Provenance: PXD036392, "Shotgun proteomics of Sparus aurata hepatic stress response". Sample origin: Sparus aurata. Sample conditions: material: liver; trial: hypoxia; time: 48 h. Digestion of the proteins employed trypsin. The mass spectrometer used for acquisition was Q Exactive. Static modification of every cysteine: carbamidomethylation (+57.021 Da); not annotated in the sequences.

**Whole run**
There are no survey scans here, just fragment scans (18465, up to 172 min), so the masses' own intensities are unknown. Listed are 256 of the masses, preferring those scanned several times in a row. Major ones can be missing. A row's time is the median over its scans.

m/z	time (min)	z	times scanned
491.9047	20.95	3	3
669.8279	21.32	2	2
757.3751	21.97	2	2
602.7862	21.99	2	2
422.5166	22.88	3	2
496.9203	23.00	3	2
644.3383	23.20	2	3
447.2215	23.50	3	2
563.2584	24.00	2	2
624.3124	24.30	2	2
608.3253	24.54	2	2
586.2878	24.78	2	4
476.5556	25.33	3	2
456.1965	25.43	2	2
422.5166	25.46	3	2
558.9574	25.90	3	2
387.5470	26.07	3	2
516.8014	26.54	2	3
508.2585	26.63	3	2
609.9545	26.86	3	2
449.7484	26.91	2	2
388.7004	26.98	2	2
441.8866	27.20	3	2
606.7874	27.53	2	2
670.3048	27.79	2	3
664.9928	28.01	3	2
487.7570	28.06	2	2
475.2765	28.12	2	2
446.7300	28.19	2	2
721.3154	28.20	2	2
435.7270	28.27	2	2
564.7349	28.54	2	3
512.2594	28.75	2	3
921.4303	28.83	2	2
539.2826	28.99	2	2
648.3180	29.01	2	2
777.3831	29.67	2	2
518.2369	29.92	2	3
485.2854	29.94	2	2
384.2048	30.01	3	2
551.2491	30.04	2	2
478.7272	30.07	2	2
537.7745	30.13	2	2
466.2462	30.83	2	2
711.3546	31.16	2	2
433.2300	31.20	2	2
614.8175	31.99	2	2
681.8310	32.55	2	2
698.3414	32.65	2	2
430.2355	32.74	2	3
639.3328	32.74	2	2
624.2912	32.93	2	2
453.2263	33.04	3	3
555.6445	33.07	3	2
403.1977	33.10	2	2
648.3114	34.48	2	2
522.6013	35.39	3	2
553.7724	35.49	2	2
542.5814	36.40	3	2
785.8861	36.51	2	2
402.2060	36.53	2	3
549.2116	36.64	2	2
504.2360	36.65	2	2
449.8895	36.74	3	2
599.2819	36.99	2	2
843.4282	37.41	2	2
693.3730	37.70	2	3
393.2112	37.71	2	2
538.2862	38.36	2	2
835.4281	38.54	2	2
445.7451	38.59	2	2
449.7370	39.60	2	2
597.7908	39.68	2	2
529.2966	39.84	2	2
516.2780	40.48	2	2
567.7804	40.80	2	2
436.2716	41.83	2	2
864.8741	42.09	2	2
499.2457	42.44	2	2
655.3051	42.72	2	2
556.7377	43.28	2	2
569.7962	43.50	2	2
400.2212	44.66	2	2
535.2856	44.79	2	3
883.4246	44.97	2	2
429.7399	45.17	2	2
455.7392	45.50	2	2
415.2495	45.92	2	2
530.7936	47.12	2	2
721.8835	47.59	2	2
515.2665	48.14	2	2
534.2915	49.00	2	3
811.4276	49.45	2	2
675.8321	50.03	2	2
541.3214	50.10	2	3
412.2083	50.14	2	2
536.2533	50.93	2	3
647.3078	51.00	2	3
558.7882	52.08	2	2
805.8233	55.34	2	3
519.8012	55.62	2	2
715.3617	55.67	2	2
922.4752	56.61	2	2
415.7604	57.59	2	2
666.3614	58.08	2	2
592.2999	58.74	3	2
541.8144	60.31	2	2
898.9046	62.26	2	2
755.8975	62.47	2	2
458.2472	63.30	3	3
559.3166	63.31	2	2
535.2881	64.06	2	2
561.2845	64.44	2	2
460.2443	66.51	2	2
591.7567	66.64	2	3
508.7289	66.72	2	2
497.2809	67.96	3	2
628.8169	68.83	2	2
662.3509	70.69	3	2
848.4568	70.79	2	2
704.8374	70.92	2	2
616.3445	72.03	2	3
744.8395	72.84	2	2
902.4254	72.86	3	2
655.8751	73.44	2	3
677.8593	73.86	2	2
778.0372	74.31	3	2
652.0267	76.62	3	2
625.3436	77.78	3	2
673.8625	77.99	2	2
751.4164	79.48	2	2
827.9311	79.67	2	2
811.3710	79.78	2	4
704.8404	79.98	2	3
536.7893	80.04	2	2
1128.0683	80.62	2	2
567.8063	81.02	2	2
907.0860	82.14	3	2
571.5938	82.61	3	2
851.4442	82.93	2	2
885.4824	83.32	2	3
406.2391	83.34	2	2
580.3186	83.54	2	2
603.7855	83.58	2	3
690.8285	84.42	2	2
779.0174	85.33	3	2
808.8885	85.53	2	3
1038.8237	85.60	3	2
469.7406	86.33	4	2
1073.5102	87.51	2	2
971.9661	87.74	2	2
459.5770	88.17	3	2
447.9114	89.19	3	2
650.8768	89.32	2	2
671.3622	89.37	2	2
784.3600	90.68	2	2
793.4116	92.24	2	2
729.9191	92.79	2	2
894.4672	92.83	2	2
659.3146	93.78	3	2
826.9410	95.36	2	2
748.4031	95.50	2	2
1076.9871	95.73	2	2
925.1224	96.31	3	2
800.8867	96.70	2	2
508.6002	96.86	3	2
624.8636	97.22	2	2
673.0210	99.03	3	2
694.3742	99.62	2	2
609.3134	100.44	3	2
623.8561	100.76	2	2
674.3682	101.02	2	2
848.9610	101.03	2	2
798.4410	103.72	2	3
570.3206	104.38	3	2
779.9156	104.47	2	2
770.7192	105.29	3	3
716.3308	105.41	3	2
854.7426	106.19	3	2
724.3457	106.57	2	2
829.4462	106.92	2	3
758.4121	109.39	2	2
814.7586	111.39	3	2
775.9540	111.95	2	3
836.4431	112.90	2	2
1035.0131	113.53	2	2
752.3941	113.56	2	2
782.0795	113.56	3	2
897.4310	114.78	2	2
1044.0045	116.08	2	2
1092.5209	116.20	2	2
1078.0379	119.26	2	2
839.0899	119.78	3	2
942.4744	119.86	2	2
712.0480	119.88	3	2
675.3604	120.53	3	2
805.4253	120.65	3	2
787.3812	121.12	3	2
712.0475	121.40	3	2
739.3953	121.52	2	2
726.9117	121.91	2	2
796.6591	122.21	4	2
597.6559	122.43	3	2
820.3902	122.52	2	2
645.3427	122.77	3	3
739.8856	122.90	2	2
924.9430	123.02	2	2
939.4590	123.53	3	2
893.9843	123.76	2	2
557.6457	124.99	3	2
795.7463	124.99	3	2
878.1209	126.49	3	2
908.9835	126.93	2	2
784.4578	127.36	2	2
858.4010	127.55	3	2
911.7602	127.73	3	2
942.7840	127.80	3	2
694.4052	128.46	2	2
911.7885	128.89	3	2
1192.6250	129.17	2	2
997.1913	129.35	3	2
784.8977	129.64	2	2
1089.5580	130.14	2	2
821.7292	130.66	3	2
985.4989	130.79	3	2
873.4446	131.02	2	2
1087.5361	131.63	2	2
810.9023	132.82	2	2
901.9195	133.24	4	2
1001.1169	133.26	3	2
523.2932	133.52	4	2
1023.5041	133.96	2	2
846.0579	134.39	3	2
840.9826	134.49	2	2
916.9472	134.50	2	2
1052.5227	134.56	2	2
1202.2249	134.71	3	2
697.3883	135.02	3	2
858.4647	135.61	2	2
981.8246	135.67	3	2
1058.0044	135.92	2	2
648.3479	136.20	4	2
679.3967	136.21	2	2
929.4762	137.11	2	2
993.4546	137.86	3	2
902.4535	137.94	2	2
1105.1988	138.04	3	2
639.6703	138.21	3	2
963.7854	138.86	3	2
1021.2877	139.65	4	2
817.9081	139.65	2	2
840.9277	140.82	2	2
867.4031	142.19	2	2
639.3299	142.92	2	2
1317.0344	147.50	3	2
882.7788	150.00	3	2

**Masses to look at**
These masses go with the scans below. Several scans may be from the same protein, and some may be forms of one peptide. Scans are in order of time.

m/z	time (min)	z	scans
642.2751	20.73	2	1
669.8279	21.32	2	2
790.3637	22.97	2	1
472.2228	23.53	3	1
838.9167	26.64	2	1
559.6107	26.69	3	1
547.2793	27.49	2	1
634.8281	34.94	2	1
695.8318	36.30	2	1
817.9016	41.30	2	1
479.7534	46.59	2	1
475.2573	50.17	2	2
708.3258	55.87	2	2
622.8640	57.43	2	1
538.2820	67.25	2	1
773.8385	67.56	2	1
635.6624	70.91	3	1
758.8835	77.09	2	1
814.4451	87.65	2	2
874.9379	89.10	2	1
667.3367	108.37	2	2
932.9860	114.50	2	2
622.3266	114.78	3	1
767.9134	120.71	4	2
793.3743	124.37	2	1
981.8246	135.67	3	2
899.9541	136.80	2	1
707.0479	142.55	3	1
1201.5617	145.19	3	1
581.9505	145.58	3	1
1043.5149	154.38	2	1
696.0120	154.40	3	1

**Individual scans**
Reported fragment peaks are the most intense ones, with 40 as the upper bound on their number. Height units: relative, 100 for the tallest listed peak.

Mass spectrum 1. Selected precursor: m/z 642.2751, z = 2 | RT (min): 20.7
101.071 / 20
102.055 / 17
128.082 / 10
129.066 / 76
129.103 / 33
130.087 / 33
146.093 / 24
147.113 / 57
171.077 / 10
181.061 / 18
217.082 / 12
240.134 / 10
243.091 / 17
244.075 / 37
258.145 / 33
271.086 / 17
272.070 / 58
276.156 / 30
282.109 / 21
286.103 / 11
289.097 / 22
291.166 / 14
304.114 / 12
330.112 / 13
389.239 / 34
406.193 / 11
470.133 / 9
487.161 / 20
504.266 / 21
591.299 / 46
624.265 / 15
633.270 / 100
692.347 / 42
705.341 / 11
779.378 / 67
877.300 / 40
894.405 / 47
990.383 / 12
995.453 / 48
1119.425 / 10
Putative peptide: QCTDSTSDLEK, probability 99%
Source protein: Serotransferrin (Tf, F2YLA1)
Fragment ions: {"633.270": "precursor-H2O^2+", "779.378": "y7", "272.070": "b2-NH3", "147.113": "y1", "995.453": "y9", "894.405": "y8", "591.299": "y5", "692.347": "y6", "877.300": "b8-H2O", "389.239": "y3", "130.087": "y1-NH3", "258.145": "y2-H2O", "129.103": "y1-H2O", "276.156": "y2", "289.097": "b2", "504.266": "y4", "487.161": "b4-H2O", "101.071": "a1", "271.086": "b2-H2O", "102.055": "immonium E", "217.082": "internal TD", "304.114": "internal TDS", "990.383": "b9-H2O", "286.103": "internal TDS-H2O", "1119.425": "b10-H2O"}

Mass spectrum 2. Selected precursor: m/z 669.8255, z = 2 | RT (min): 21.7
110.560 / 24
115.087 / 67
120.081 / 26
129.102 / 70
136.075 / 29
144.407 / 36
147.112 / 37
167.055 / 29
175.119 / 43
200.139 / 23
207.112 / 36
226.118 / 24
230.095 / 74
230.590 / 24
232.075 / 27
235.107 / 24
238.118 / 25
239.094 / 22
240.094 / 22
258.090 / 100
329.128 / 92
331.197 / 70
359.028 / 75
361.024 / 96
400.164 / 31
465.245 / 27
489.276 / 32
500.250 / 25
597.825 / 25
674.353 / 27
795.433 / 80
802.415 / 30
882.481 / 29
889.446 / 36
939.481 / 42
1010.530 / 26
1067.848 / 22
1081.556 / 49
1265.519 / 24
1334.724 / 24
Putative peptide: PCAAGSPGPVNPSK, probability 99%
Source protein: E3 SUMO-protein ligase RanBP2 (RANBP2, A0A671X3V7)
Fragment ions: {"258.090": "b2", "329.128": "b3", "795.433": "y8", "230.095": "a2", "331.197": "y3", "129.102": "y1-H2O", "1081.556": "y12", "939.481": "y10", "147.112": "y1", "400.164": "b4", "465.245": "internal PGPVN", "1010.530": "y11"}

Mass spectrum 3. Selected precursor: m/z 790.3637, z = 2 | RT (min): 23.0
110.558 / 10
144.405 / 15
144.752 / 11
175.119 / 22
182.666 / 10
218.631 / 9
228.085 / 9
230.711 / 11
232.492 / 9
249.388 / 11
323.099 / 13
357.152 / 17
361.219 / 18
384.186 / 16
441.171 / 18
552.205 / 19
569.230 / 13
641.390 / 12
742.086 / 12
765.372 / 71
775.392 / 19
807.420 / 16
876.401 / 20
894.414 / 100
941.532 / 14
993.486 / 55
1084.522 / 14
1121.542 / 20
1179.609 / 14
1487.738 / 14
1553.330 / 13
Putative peptide: ETNNQVESSTESVR, probability 90%
Source protein: ferroxidase (HEPH, A0A671WZZ9)
Fragment ions: {"894.414": "y8", "765.372": "y7", "993.486": "y9", "175.119": "y1", "1121.542": "y10", "876.401": "y8-H2O", "361.219": "y3", "441.171": "b4-H2O", "357.152": "internal NNQ", "569.230": "b5-H2O"}

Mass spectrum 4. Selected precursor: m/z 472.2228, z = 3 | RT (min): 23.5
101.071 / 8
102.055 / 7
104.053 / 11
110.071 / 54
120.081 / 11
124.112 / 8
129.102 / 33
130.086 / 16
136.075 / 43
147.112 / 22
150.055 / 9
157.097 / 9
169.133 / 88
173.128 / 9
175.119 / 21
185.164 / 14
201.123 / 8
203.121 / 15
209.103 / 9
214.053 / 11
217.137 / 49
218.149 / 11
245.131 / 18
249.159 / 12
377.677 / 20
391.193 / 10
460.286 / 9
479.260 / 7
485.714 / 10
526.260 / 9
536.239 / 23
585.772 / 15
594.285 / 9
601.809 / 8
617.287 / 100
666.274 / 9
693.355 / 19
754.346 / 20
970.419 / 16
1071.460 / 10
Putative peptide: LMVTSEHPESER, probability 90%
Source protein: Spectrin beta chain (SPTBN2, A0A671YL93)
Fragment ions: {"617.287": "y5", "110.071": "immonium H", "217.137": "a2", "536.239": "y9^2+", "175.119": "y1", "754.346": "y6", "377.677": "y6^2+", "245.131": "b2", "970.419": "y8", "585.772": "y10^2+", "104.053": "immonium M", "485.714": "y8^2+", "391.193": "y3", "1071.460": "y9", "173.128": "internal VT-CO", "201.123": "internal VT", "102.055": "immonium E"}

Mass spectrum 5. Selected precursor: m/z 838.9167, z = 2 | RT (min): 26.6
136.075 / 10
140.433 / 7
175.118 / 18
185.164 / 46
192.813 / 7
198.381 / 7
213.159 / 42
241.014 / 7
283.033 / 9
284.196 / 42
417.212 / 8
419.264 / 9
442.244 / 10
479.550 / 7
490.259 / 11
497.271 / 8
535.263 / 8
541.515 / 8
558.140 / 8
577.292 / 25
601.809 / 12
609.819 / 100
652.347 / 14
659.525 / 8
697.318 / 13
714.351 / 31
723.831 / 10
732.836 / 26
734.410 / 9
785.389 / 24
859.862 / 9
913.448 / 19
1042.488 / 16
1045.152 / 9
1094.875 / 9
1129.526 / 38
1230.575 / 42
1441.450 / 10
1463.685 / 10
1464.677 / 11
Putative peptide: LVAYTSEQAHSSVER, probability 99%
Source protein: Aromatic-L-amino-acid decarboxylase (DDC, A0A671XEJ5)
Fragment ions: {"185.164": "a2", "1230.575": "y11", "213.159": "b2", "284.196": "b3", "1129.526": "y10", "714.351": "y6", "732.836": "y13^2+", "577.292": "y5", "785.389": "y7", "913.448": "y8", "175.118": "y1", "1042.488": "y9", "697.318": "y12^2+", "1464.677": "y13", "490.259": "y4", "723.831": "y13-H2O^2+", "136.075": "immonium Y"}

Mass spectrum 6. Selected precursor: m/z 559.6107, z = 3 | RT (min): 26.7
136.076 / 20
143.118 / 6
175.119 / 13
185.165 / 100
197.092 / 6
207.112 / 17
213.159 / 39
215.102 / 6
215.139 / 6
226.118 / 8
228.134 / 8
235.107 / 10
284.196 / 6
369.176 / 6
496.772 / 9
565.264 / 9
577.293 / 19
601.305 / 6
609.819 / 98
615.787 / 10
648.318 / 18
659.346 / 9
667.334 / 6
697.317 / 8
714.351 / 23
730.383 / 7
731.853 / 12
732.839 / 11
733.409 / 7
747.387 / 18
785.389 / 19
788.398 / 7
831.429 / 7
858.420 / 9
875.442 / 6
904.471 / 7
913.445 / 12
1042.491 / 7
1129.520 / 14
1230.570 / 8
Same neutral mass as scan 5, at another charge and at about the same time. Recurring here: scan 5's y6, y7, y8, y9, y10, y11, y12^2+ and y13^2+.
Putative peptide: LVAYTSEQAHSSVER, probability 99%
Source protein: Aromatic-L-amino-acid decarboxylase (DDC, A0A671XEJ5)
Fragment ions: {"185.165": "a2", "213.159": "b2", "714.351": "y6", "136.076": "immonium Y", "785.389": "y7", "577.293": "y5", "207.112": "internal AY-CO", "1129.520": "y10", "175.119": "y1", "913.445": "y8", "732.839": "y13^2+", "615.787": "y11^2+", "235.107": "internal AY", "565.264": "y10^2+", "1230.570": "y11", "697.317": "y12^2+", "1042.491": "y9", "284.196": "b3"}

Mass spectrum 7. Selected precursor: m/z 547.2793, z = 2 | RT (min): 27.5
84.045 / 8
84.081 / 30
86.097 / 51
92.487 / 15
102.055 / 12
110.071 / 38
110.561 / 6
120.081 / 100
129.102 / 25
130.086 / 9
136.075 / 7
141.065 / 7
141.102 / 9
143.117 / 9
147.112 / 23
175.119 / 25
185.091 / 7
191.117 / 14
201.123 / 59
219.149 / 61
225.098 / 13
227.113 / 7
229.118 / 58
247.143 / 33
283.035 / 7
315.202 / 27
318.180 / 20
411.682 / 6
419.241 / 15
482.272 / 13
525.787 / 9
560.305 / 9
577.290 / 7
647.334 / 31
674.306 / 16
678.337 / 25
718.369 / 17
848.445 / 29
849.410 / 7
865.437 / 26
Putative peptide: VEFASSGTPAK, probability 99%
Source protein: Uncharacterized protein (A0A671YKG0)
Fragment ions: {"120.081": "immonium F", "201.123": "a2", "229.118": "b2", "647.334": "y7", "84.081": "immonium K-NH3", "315.202": "y3", "865.437": "y9", "129.102": "y1-H2O", "147.112": "y1", "718.369": "y8", "102.055": "immonium E", "560.305": "y6", "130.086": "y1-NH3", "84.045": "immonium E-H2O"}
Apparently also in the isolation window: FVAVTSSNAAK/2 at m/z 547.80, with b2 247.143, b3 318.180, y6 577.290, y7 678.337, y9 848.445

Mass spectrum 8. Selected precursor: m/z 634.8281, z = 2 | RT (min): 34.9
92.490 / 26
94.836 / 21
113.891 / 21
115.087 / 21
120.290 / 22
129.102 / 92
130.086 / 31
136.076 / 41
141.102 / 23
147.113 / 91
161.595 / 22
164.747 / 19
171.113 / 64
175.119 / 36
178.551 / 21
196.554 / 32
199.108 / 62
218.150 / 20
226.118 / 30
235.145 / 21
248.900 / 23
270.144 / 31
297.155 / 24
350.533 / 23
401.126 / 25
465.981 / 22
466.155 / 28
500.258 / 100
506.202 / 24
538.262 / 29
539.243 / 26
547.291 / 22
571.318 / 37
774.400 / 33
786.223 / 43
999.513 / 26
Putative peptide: TPAPQALDDAAAK, probability 90%
Source protein: Si:ch211-107o10.3 (si:ch211-107o10.3, A0A671WFZ3)
Fragment ions: {"500.258": "y10^2+", "129.102": "y1-H2O", "147.113": "y1", "171.113": "a2", "199.108": "b2", "774.400": "y8", "270.144": "b3", "130.086": "y1-NH3", "999.513": "y10", "297.155": "internal APQ", "218.150": "y2"}

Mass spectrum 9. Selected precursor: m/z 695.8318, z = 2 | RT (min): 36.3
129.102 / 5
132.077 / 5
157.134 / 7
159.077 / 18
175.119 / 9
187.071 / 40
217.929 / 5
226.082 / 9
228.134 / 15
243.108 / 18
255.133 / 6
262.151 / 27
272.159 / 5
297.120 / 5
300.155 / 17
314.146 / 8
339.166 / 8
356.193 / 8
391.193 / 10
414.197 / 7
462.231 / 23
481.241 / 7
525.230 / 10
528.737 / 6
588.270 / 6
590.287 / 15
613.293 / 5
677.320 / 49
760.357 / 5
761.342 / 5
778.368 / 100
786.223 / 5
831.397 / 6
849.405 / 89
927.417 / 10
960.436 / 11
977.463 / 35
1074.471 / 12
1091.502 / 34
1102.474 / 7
Putative peptide: DALNQATSQAESR, probability 99%
Source protein: Ribosome binding protein 1b (LOC115581698, A0A671V3Q8)
Fragment ions: {"778.368": "y7", "849.405": "y8", "677.320": "y6", "187.071": "b2", "977.463": "y9", "1091.502": "y10", "262.151": "y2", "462.231": "y4", "243.108": "internal NQ", "159.077": "a2", "300.155": "b3", "228.134": "internal LN", "590.287": "y5", "1074.471": "y10-NH3", "960.436": "y9-NH3", "391.193": "y3", "525.230": "b5-NH3", "175.119": "y1", "339.166": "y6^2+", "356.193": "internal LNQ", "314.146": "internal NQA", "414.197": "b4", "831.397": "y8-H2O", "613.293": "b6", "760.357": "y7-H2O", "272.159": "a3", "761.342": "y7-NH3"}

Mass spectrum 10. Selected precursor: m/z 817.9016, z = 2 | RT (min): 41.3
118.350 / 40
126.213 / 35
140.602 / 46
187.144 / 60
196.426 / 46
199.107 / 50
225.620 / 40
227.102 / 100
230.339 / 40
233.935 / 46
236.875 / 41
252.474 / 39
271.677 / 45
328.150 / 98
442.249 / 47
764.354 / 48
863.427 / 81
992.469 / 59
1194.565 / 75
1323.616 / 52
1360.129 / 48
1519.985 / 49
Putative peptide: ITPETTEVEQNVM(ox)K, probability 90%
Source protein: Si:dkey-267n13.1 (zgc:110239, A0A671UJQ7)
Fragment ions: {"328.150": "internal TPE", "863.427": "y7", "1194.565": "y10", "187.144": "a2", "992.469": "y8", "1323.616": "y11", "764.354": "y6"}

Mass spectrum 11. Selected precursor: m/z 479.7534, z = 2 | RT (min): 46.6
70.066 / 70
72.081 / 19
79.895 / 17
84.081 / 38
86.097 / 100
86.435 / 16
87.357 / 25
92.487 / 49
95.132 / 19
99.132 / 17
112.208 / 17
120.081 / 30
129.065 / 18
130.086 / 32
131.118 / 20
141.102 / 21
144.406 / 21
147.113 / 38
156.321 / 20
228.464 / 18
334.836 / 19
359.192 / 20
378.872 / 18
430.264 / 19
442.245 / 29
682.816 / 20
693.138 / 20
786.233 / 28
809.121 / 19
Putative peptide: unidentified

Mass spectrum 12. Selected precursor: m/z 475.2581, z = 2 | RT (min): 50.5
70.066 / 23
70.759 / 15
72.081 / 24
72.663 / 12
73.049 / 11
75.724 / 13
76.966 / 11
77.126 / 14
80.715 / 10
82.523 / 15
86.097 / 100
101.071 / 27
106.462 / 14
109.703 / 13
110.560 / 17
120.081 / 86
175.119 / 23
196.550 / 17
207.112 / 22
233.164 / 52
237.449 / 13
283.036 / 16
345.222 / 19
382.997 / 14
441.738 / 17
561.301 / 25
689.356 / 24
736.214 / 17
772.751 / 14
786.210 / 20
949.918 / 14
Putative peptide: LFQSELGR, probability 95%
Source protein: Serotransferrin (Tf, F2YLA1)
Fragment ions: {"86.097": "immonium L/I", "120.081": "immonium F", "233.164": "a2", "101.071": "immonium Q", "561.301": "y5", "689.356": "y6", "175.119": "y1", "345.222": "y3"}

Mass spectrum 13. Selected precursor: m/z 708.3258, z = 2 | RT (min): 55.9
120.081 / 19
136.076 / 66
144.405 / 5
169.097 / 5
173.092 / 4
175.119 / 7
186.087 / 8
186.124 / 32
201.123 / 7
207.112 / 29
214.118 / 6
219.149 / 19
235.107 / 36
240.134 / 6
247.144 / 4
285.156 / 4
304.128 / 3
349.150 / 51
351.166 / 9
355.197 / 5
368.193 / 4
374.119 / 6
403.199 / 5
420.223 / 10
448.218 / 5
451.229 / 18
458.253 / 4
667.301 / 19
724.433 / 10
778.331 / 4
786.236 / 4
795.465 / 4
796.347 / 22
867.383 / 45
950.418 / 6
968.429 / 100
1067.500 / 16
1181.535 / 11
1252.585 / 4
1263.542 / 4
Putative peptide: YANVTAETDFER, probability 99%
Source protein: ATP-citrate synthase (ACLY, A0A671XM43)
Fragment ions: {"968.429": "y8", "136.076": "immonium Y", "349.150": "b3", "867.383": "y7", "235.107": "b2", "186.124": "internal NV-CO", "207.112": "a2", "796.347": "y6", "120.081": "immonium F", "667.301": "y5", "451.229": "y3", "1067.500": "y9", "1181.535": "y10", "420.223": "a4", "186.087": "internal AN", "175.119": "y1", "201.123": "internal VT", "214.118": "internal NV", "950.418": "y8-H2O", "448.218": "b4", "285.156": "internal ANV", "778.331": "y6-H2O", "1252.585": "y11", "173.092": "internal TA"}

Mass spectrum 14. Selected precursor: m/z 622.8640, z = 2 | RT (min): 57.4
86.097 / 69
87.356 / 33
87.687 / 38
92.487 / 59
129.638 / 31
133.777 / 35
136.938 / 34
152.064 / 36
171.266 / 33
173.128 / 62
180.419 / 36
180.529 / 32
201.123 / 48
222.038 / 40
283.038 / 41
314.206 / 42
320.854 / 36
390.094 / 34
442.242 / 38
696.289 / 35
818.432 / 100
Putative peptide: TVLITGANTGIGK, probability 55%; TVIITGANTGIGK, probability 5%
Source protein: Si:ch211-107o10.3 (si:ch211-107o10.3, A0A671WFZ3), if the peptide is right
Fragment ions (top candidate): {"818.432": "y9", "86.097": "immonium L/I", "173.128": "a2", "201.123": "b2", "314.206": "b3"}

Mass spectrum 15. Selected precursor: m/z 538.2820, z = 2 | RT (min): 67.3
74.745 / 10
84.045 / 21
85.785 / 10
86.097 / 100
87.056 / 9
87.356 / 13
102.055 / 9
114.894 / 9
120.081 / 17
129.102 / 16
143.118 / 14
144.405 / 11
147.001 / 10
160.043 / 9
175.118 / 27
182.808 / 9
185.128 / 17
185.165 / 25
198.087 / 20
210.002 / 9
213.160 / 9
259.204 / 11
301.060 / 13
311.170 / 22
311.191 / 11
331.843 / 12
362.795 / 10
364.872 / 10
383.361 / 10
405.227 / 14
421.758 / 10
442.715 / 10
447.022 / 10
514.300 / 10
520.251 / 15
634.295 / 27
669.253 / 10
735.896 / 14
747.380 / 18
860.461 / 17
Putative peptide: QSLINDMVR, probability 99%
Source protein: Eukaryotic translation initiation factor 3 subunit A (EIF3A, A0A671XTV4)
Fragment ions: {"86.097": "immonium L/I", "175.118": "y1", "634.295": "y5", "311.170": "b3-H2O", "84.045": "immonium Q-NH3", "198.087": "b2-H2O", "747.380": "y6", "860.461": "y7", "520.251": "y4", "405.227": "y3", "87.056": "immonium N"}

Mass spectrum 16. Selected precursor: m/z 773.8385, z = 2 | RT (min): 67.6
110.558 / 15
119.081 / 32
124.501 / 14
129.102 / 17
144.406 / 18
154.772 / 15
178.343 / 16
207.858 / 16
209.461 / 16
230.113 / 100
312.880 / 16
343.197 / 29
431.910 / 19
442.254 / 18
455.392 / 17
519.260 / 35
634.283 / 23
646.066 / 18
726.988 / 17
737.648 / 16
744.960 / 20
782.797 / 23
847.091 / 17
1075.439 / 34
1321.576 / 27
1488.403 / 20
Putative peptide: TQLEYDYDGPSMK, probability 90%
Source protein: 4-aminobutyrate aminotransferase, mitochondrial (ABAT, A0A671UYV3)
Fragment ions: {"230.113": "b2", "519.260": "y5", "1075.439": "y9", "343.197": "b3", "634.283": "y6", "129.102": "y1-H2O"}

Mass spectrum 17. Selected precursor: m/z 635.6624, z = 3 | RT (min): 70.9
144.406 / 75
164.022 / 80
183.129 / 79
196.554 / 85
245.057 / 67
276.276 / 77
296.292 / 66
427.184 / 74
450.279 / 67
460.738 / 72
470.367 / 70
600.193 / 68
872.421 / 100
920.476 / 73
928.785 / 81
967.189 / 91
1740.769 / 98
Putative peptide: RVQASNSELPEAEIFSK, probability 60%
Source protein: Aromatic-L-amino-acid decarboxylase (DDC, A0A671XEJ5), if the peptide is right
Fragment ions: {"872.421": "b8", "920.476": "y8", "460.738": "y8^2+"}

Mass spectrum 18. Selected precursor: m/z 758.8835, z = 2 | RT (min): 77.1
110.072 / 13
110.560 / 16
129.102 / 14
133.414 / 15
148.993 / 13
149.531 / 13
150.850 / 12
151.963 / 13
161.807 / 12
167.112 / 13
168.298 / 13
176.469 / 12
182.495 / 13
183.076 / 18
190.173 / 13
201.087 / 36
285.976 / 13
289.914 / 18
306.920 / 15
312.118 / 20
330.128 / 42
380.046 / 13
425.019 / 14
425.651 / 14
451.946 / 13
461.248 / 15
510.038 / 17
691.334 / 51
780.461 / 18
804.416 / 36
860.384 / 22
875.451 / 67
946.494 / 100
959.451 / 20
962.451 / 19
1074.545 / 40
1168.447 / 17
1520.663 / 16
Putative peptide: EAELQAALTEAQSR, probability 99%
Source protein: Ribosome binding protein 1b (LOC115581698, A0A671V3Q8)
Fragment ions: {"946.494": "y9", "875.451": "y8", "691.334": "y6", "330.128": "b3", "1074.545": "y10", "201.087": "b2", "804.416": "y7", "312.118": "b3-H2O", "183.076": "b2-H2O", "461.248": "y4"}

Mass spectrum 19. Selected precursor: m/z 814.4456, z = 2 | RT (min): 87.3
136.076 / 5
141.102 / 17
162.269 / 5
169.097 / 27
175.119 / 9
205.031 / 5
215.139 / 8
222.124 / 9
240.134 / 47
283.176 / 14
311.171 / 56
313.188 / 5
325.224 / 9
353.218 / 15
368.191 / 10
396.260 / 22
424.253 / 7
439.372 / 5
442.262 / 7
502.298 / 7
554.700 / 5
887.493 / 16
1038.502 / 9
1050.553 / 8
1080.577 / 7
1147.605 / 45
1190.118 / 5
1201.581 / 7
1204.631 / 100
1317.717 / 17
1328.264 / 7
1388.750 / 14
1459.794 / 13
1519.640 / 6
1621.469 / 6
Putative peptide: APAAIGPYSQAVLVDR, probability 99%
Source protein: 2-iminobutanoate/2-iminopropanoate deaminase (RIDA, A0A671VBT4)
Fragment ions: {"1204.631": "y11", "311.171": "b4", "240.134": "b3", "1147.605": "y10", "169.097": "b2", "396.260": "a5", "1317.717": "y12", "141.102": "a2", "887.493": "y8", "353.218": "internal PAAI", "283.176": "a4", "1388.750": "y13", "1459.794": "y14", "222.124": "b3-H2O", "175.119": "y1", "1050.553": "y9", "502.298": "y4", "424.253": "b5", "136.076": "immonium Y", "313.188": "internal AAIG"}

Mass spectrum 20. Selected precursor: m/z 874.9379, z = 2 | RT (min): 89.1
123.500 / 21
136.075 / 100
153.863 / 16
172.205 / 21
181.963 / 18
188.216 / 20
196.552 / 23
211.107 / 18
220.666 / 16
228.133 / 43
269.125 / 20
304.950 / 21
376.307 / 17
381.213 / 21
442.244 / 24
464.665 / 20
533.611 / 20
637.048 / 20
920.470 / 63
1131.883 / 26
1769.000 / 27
Putative peptide: VQASNSELPEAEIFSK, probability 60%
Source protein: Aromatic-L-amino-acid decarboxylase (DDC, A0A671XEJ5), if the peptide is right
Fragment ions: {"920.470": "y8", "228.133": "b2", "381.213": "y3", "211.107": "b2-NH3"}

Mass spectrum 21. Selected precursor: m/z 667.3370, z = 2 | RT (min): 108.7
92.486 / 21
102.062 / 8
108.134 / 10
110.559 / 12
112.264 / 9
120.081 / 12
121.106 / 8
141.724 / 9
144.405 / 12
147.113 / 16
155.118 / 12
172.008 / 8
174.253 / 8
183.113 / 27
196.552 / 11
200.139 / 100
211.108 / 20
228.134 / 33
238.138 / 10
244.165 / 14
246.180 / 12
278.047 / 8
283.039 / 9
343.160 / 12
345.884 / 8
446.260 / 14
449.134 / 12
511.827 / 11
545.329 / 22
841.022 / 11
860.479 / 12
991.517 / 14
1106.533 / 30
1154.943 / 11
Putative peptide: NLDMDSIVAEVK, probability 99%
Source protein: Cytoskeletal type II keratin 8 (A0A1S6JYS2)
Fragment ions: {"200.139": "a2", "228.134": "b2", "1106.533": "y10", "545.329": "y5", "211.108": "b2-NH3", "147.113": "y1", "991.517": "y9", "446.260": "y4", "343.160": "b3", "246.180": "y2", "449.134": "internal DMDS", "860.479": "y8"}

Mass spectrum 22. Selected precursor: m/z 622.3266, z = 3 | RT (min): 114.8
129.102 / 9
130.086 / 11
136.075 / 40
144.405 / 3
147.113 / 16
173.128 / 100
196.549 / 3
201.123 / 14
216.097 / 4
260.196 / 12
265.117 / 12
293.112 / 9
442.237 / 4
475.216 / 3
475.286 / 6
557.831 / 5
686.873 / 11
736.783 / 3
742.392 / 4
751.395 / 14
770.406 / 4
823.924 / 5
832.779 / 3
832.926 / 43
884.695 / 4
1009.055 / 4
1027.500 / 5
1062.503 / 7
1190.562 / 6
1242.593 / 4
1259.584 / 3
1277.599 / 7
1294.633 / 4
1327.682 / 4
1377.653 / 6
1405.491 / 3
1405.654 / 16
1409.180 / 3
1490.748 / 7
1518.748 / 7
Putative peptide: SIYEEELRELQSQIK, probability 99%
Source protein: Cytoskeletal type II keratin 8 (A0A1S6JYS2)
Fragment ions: {"173.128": "a2", "832.926": "y13^2+", "136.075": "immonium Y", "147.113": "y1", "751.395": "y12^2+", "201.123": "b2", "265.117": "internal YE-CO", "260.196": "y2", "130.086": "y1-NH3", "686.873": "y11^2+", "129.102": "y1-H2O", "293.112": "internal YE", "475.286": "y4", "823.924": "y13-H2O^2+", "557.831": "y9^2+", "216.097": "internal QS", "742.392": "y12-H2O^2+", "475.216": "b4-H2O"}

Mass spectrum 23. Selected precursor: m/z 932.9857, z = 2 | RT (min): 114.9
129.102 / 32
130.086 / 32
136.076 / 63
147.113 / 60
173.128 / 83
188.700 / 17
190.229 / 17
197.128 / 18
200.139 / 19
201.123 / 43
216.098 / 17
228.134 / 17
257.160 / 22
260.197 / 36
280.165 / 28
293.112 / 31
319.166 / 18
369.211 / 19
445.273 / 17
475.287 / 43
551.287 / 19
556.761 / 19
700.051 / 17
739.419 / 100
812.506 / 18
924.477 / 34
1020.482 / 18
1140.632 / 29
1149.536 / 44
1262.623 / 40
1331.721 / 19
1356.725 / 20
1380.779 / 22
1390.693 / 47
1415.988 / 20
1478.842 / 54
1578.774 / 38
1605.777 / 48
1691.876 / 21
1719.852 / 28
Same neutral mass as scan 22, at another charge and at about the same time. The peaks in common include scan 22's b2, y1, y2 and y4.
Putative peptide: SIYEEELRELQSQIK, probability 99%
Source protein: Cytoskeletal type II keratin 8 (A0A1S6JYS2)
Fragment ions: {"173.128": "a2", "136.076": "immonium Y", "147.113": "y1", "1605.777": "b13", "1390.693": "b11", "1149.536": "b9", "475.287": "y4", "201.123": "b2", "1262.623": "b10", "260.197": "y2", "924.477": "precursor-NH3^2+", "129.102": "y1-H2O", "130.086": "y1-NH3", "293.112": "internal YE", "216.098": "internal QS"}

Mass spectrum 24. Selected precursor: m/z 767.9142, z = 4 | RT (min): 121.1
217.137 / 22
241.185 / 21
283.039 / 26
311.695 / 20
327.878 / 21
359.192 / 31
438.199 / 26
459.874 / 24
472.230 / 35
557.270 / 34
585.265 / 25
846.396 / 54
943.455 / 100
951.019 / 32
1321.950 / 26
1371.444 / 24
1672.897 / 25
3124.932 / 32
Putative peptide: LMANPNHLSTLVNRPALGILPPENFPDK, probability 60%
Source protein: 4-aminobutyrate aminotransferase, mitochondrial (ABAT, A0A671UYV3), if the peptide is right
Fragment ions: {"943.455": "y8", "846.396": "y7", "472.230": "y8^2+", "359.192": "y3", "438.199": "internal PPEN", "585.265": "internal PPENF", "217.137": "a2"}

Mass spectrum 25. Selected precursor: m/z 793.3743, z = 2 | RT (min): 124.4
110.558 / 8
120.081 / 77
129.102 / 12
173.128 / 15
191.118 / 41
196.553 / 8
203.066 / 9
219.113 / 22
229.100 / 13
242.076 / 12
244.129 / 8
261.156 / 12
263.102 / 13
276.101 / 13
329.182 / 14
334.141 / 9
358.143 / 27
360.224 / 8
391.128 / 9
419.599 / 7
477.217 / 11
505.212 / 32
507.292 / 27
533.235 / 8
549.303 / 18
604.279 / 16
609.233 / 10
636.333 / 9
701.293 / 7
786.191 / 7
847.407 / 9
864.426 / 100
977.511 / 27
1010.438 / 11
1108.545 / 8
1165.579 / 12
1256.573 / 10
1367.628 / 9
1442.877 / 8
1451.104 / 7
Putative peptide: AFDSGMLPMEFVNK, probability 99%
Source protein: ATP-citrate synthase (ACLY, A0A671XM43)
Fragment ions: {"864.426": "y7", "120.081": "immonium F", "191.118": "a2", "505.212": "internal PMEF", "977.511": "y8", "358.143": "internal PME", "507.292": "y4", "219.113": "b2", "604.279": "internal PMEFV", "229.100": "internal PM", "276.101": "internal SGM", "263.102": "internal FD", "1165.579": "y10", "261.156": "y2", "129.102": "y1-H2O", "609.233": "b6", "1367.628": "y12", "636.333": "y5", "391.128": "internal DSGM", "203.066": "internal DS", "334.141": "b3", "847.407": "y7-NH3", "244.129": "y2-NH3", "1108.545": "y9", "360.224": "y3"}

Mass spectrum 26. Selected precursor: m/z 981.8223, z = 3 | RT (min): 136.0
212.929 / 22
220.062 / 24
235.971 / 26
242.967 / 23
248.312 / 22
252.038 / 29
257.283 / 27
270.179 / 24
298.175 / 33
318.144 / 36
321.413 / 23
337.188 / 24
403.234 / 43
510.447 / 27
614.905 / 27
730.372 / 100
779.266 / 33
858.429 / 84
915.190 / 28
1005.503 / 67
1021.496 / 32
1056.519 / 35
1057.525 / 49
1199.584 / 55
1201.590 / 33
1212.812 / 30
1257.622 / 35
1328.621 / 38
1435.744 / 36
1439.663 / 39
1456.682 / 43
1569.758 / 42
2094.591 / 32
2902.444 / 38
Putative peptide: YGPLSNSIAAGETLIQEGHFGAPEVTER, probability 90%
Source protein: Spectrin beta chain (SPTBN2, A0A671YL93)
Fragment ions: {"730.372": "y6", "858.429": "y8", "1005.503": "y9", "1199.584": "y11", "1456.682": "y13", "1569.758": "y14", "1439.663": "y13-NH3", "1328.621": "y12", "318.144": "b3", "1056.519": "y20^2+", "298.175": "internal PLS"}

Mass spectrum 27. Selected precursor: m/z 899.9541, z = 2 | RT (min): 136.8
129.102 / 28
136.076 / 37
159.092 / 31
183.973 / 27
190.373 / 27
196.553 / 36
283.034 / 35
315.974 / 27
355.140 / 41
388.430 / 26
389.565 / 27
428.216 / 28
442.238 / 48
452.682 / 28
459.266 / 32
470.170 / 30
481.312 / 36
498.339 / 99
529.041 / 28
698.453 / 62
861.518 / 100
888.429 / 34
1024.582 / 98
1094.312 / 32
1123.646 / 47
Putative peptide: EGWDSTVYYTVPLIR, probability 90%
Source protein: Nipsnap homolog 1 (C. elegans) (NIPSNAP1, A0A671XKU5)
Fragment ions: {"861.518": "y7", "498.339": "y4", "1024.582": "y8", "698.453": "y6", "1123.646": "y9", "355.140": "b3-H2O", "136.076": "immonium Y", "481.312": "y4-NH3", "159.092": "immonium W", "470.170": "b4-H2O"}

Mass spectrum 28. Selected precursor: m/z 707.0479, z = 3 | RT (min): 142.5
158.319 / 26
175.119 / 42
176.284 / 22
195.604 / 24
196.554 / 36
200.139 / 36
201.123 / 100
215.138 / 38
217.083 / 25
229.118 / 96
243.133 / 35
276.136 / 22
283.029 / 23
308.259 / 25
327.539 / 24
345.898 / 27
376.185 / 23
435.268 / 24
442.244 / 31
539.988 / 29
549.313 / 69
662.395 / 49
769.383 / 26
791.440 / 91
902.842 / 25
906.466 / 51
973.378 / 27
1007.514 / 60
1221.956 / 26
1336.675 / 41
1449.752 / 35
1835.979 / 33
Putative peptide: VELEAKLESLTDEINFLR, probability 99%
Source protein: Cytoskeletal type II keratin 8 (A0A1S6JYS2)
Fragment ions: {"201.123": "a2", "229.118": "b2", "791.440": "y6", "549.313": "y4", "1007.514": "y8", "906.466": "y7", "662.395": "y5", "175.119": "y1", "1336.675": "y11", "215.138": "internal LT", "200.139": "internal AK", "1449.752": "y12", "243.133": "internal EL", "217.083": "internal ES", "435.268": "y3"}

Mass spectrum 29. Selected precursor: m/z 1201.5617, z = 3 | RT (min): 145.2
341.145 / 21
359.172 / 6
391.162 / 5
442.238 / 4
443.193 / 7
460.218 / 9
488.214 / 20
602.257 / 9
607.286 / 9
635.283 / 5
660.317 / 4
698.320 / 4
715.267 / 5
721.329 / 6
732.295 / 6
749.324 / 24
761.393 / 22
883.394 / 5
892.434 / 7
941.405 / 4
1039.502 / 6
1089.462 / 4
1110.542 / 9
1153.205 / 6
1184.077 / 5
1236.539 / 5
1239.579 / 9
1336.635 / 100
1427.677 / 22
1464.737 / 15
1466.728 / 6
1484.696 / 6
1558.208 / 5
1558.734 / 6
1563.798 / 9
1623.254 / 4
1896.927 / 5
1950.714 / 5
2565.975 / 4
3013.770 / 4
Putative peptide: FPNEFNPENFLNDQGEFVKPEAFMPFSTGPR, probability 99%
Source protein: Cytochrome P450 2F2-like (LOC115585903, A0A671VJE1)
Fragment ions: {"1336.635": "y12", "749.324": "b6", "1427.677": "y25^2+", "761.393": "y7", "341.145": "internal PNE", "488.214": "b4", "1464.737": "y13", "1110.542": "y10", "602.257": "internal PNEFN", "460.218": "a4", "1239.579": "y11", "607.286": "a5", "1563.798": "y14", "892.434": "y8", "732.295": "b6-NH3", "1484.696": "y26^2+", "359.172": "b3", "721.329": "a6", "1039.502": "y9", "391.162": "internal NEF", "1184.077": "y21^2+", "1896.927": "y17", "635.283": "b5", "1236.539": "b10", "1089.462": "b9"}

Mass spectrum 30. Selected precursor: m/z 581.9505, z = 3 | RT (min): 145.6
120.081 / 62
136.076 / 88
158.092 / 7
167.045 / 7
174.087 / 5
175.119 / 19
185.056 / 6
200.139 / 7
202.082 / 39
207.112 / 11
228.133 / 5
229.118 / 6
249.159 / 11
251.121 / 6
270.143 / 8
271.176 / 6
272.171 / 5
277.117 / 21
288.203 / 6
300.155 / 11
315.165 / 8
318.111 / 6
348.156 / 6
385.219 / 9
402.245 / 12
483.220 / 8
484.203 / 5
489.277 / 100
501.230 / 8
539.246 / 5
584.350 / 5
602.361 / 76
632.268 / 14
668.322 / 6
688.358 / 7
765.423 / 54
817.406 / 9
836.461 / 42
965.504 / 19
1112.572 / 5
Putative peptide: SNIDAMFEAYISNLR, probability 99%
Source protein: Cytoskeletal type II keratin 8 (A0A1S6JYS2)
Fragment ions: {"489.277": "y4", "136.076": "immonium Y", "602.361": "y5", "120.081": "immonium F", "765.423": "y6", "836.461": "y7", "202.082": "b2", "277.117": "internal FE", "175.119": "y1", "965.504": "y8", "632.268": "b6", "402.245": "y3", "300.155": "internal IDA", "385.219": "y3-NH3", "483.220": "b5-H2O", "315.165": "b3", "501.230": "b5", "158.092": "y1-NH3", "200.139": "internal NI-CO", "318.111": "internal DAM", "185.056": "b2-NH3", "348.156": "internal FEA", "229.118": "internal ID", "288.203": "y2", "271.176": "y2-NH3", "484.203": "b5-NH3", "228.133": "internal NI", "174.087": "a2", "584.350": "y5-H2O", "1112.572": "y9"}

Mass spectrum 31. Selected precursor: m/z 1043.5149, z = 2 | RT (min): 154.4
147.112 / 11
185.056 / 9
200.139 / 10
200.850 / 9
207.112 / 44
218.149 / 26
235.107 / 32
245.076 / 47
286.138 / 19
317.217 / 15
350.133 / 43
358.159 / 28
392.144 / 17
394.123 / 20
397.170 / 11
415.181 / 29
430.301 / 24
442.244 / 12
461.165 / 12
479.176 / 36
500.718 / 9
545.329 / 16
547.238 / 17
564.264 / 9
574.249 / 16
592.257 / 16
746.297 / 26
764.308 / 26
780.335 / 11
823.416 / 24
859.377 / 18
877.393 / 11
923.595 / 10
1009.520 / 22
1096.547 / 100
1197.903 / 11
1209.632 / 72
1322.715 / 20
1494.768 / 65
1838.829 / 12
Putative peptide: SFDELGDIISSVYDDLVAK, probability 99%
Source protein: ATP-citrate synthase (ACLY, A0A671XM43)
Fragment ions: {"1096.547": "y10", "1209.632": "y11", "1494.768": "y14", "245.076": "internal DE", "207.112": "a2", "350.133": "b3", "479.176": "b4", "235.107": "b2", "415.181": "internal DELG", "358.159": "internal DEL", "218.149": "y2", "746.297": "b7-H2O", "764.308": "b7", "823.416": "y7", "430.301": "y4", "1009.520": "y9", "394.123": "internal YDD", "1322.715": "y12", "286.138": "internal LGD", "859.377": "b8-H2O", "392.144": "internal FDE", "574.249": "b5-H2O", "545.329": "y5", "592.257": "b5", "317.217": "y3", "461.165": "b4-H2O", "877.393": "b8", "147.112": "y1", "200.139": "y2-H2O", "564.264": "a5"}

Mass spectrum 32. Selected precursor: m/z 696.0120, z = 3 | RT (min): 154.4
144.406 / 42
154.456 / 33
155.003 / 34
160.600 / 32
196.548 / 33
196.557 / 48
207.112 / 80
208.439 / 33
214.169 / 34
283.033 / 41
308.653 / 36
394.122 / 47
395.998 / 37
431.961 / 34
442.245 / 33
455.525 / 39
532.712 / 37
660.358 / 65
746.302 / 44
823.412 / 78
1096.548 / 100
Putative peptide: SFDELGDIISSVYDDLVAK, probability 60%
Source protein: ATP-citrate synthase (ACLY, A0A671XM43), if the peptide is right
Fragment ions: {"1096.548": "y10", "207.112": "a2", "823.412": "y7", "660.358": "y6", "394.122": "internal YDD", "746.302": "b7-H2O"}

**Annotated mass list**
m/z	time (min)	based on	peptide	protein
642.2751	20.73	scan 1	QCTDSTSDLEK	Serotransferrin (F2YLA1)
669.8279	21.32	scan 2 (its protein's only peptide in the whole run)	PCAAGSPGPVNPSK	RANBP2 (rests on one peptide)
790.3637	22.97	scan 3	ETNNQVESSTESVR	HEPH
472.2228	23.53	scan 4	LMVTSEHPESER	SPTBN2
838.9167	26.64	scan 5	LVAYTSEQAHSSVER	DDC
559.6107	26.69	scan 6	LVAYTSEQAHSSVER	DDC
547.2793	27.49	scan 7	VEFASSGTPAK	Uncharacterized protein (A0A671YKG0)
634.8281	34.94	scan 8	TPAPQALDDAAAK	si:ch211-107o10.3
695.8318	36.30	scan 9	DALNQATSQAESR	Ribosome binding protein 1b (A0A671V3Q8)
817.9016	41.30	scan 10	ITPETTEVEQNVM(ox)K	Si:dkey-267n13.1 (A0A671UJQ7)
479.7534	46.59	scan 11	unlabelled	-
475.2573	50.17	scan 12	LFQSELGR	Serotransferrin (F2YLA1)
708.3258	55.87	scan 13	YANVTAETDFER	ACLY
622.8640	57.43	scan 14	TVLITGANTGIGK (uncertain)	si:ch211-107o10.3, if the peptide is right
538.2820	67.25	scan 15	QSLINDMVR	EIF3A
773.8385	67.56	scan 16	TQLEYDYDGPSMK	ABAT
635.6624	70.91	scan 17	RVQASNSELPEAEIFSK (uncertain)	DDC, if the peptide is right
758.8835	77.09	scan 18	EAELQAALTEAQSR	Ribosome binding protein 1b (A0A671V3Q8)
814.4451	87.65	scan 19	APAAIGPYSQAVLVDR	RIDA
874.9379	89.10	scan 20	VQASNSELPEAEIFSK (uncertain)	DDC, if the peptide is right
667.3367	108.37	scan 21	NLDMDSIVAEVK	Cytoskeletal type II keratin 8 (A0A1S6JYS2)
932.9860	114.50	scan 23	SIYEEELRELQSQIK	Cytoskeletal type II keratin 8 (A0A1S6JYS2)
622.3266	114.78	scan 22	SIYEEELRELQSQIK	Cytoskeletal type II keratin 8 (A0A1S6JYS2)
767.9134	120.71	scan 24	LMANPNHLSTLVNRPALGILPPENFPDK (uncertain)	ABAT, if the peptide is right
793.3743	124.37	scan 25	AFDSGMLPMEFVNK	ACLY
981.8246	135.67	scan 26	YGPLSNSIAAGETLIQEGHFGAPEVTER	SPTBN2
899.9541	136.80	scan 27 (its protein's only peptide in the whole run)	EGWDSTVYYTVPLIR	NIPSNAP1 (rests on one peptide)
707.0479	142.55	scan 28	VELEAKLESLTDEINFLR	Cytoskeletal type II keratin 8 (A0A1S6JYS2)
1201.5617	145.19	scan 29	FPNEFNPENFLNDQGEFVKPEAFMPFSTGPR	Cytochrome P450 2F2-like (A0A671VJE1)
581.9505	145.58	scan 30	SNIDAMFEAYISNLR	Cytoskeletal type II keratin 8 (A0A1S6JYS2)
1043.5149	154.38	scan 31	SFDELGDIISSVYDDLVAK	ACLY
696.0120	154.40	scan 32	SFDELGDIISSVYDDLVAK (uncertain)	ACLY, if the peptide is right

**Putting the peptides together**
- Scans 1 and 12: 2 peptides of Serotransferrin (Tf, F2YLA1). These scans cover residues 626-633 and 670-680 of its 691 residues.
- Scans 4 and 26: 2 peptides of Spectrin beta chain (SPTBN2, A0A671YL93). These scans cover residues 677-704 and 1642-1653 of its 2360 residues.
- Scans 9 and 18: 2 peptides of Ribosome binding protein 1b (LOC115581698, A0A671V3Q8). These scans cover residues 379-391 and 626-639 of its 762 residues.
- Scans 13, 25 and 31: 3 peptides of ATP-citrate synthase (ACLY, A0A671XM43). These scans cover residues 31-42, 791-809 and 951-964 of its 1103 residues. Scan 32 may belong here too.
- Scans 21, 22, 23, 28 and 30: 4 peptides of Cytoskeletal type II keratin 8 (A0A1S6JYS2). These scans cover residues 164-178, 238-270 and 283-294 of its 540 residues.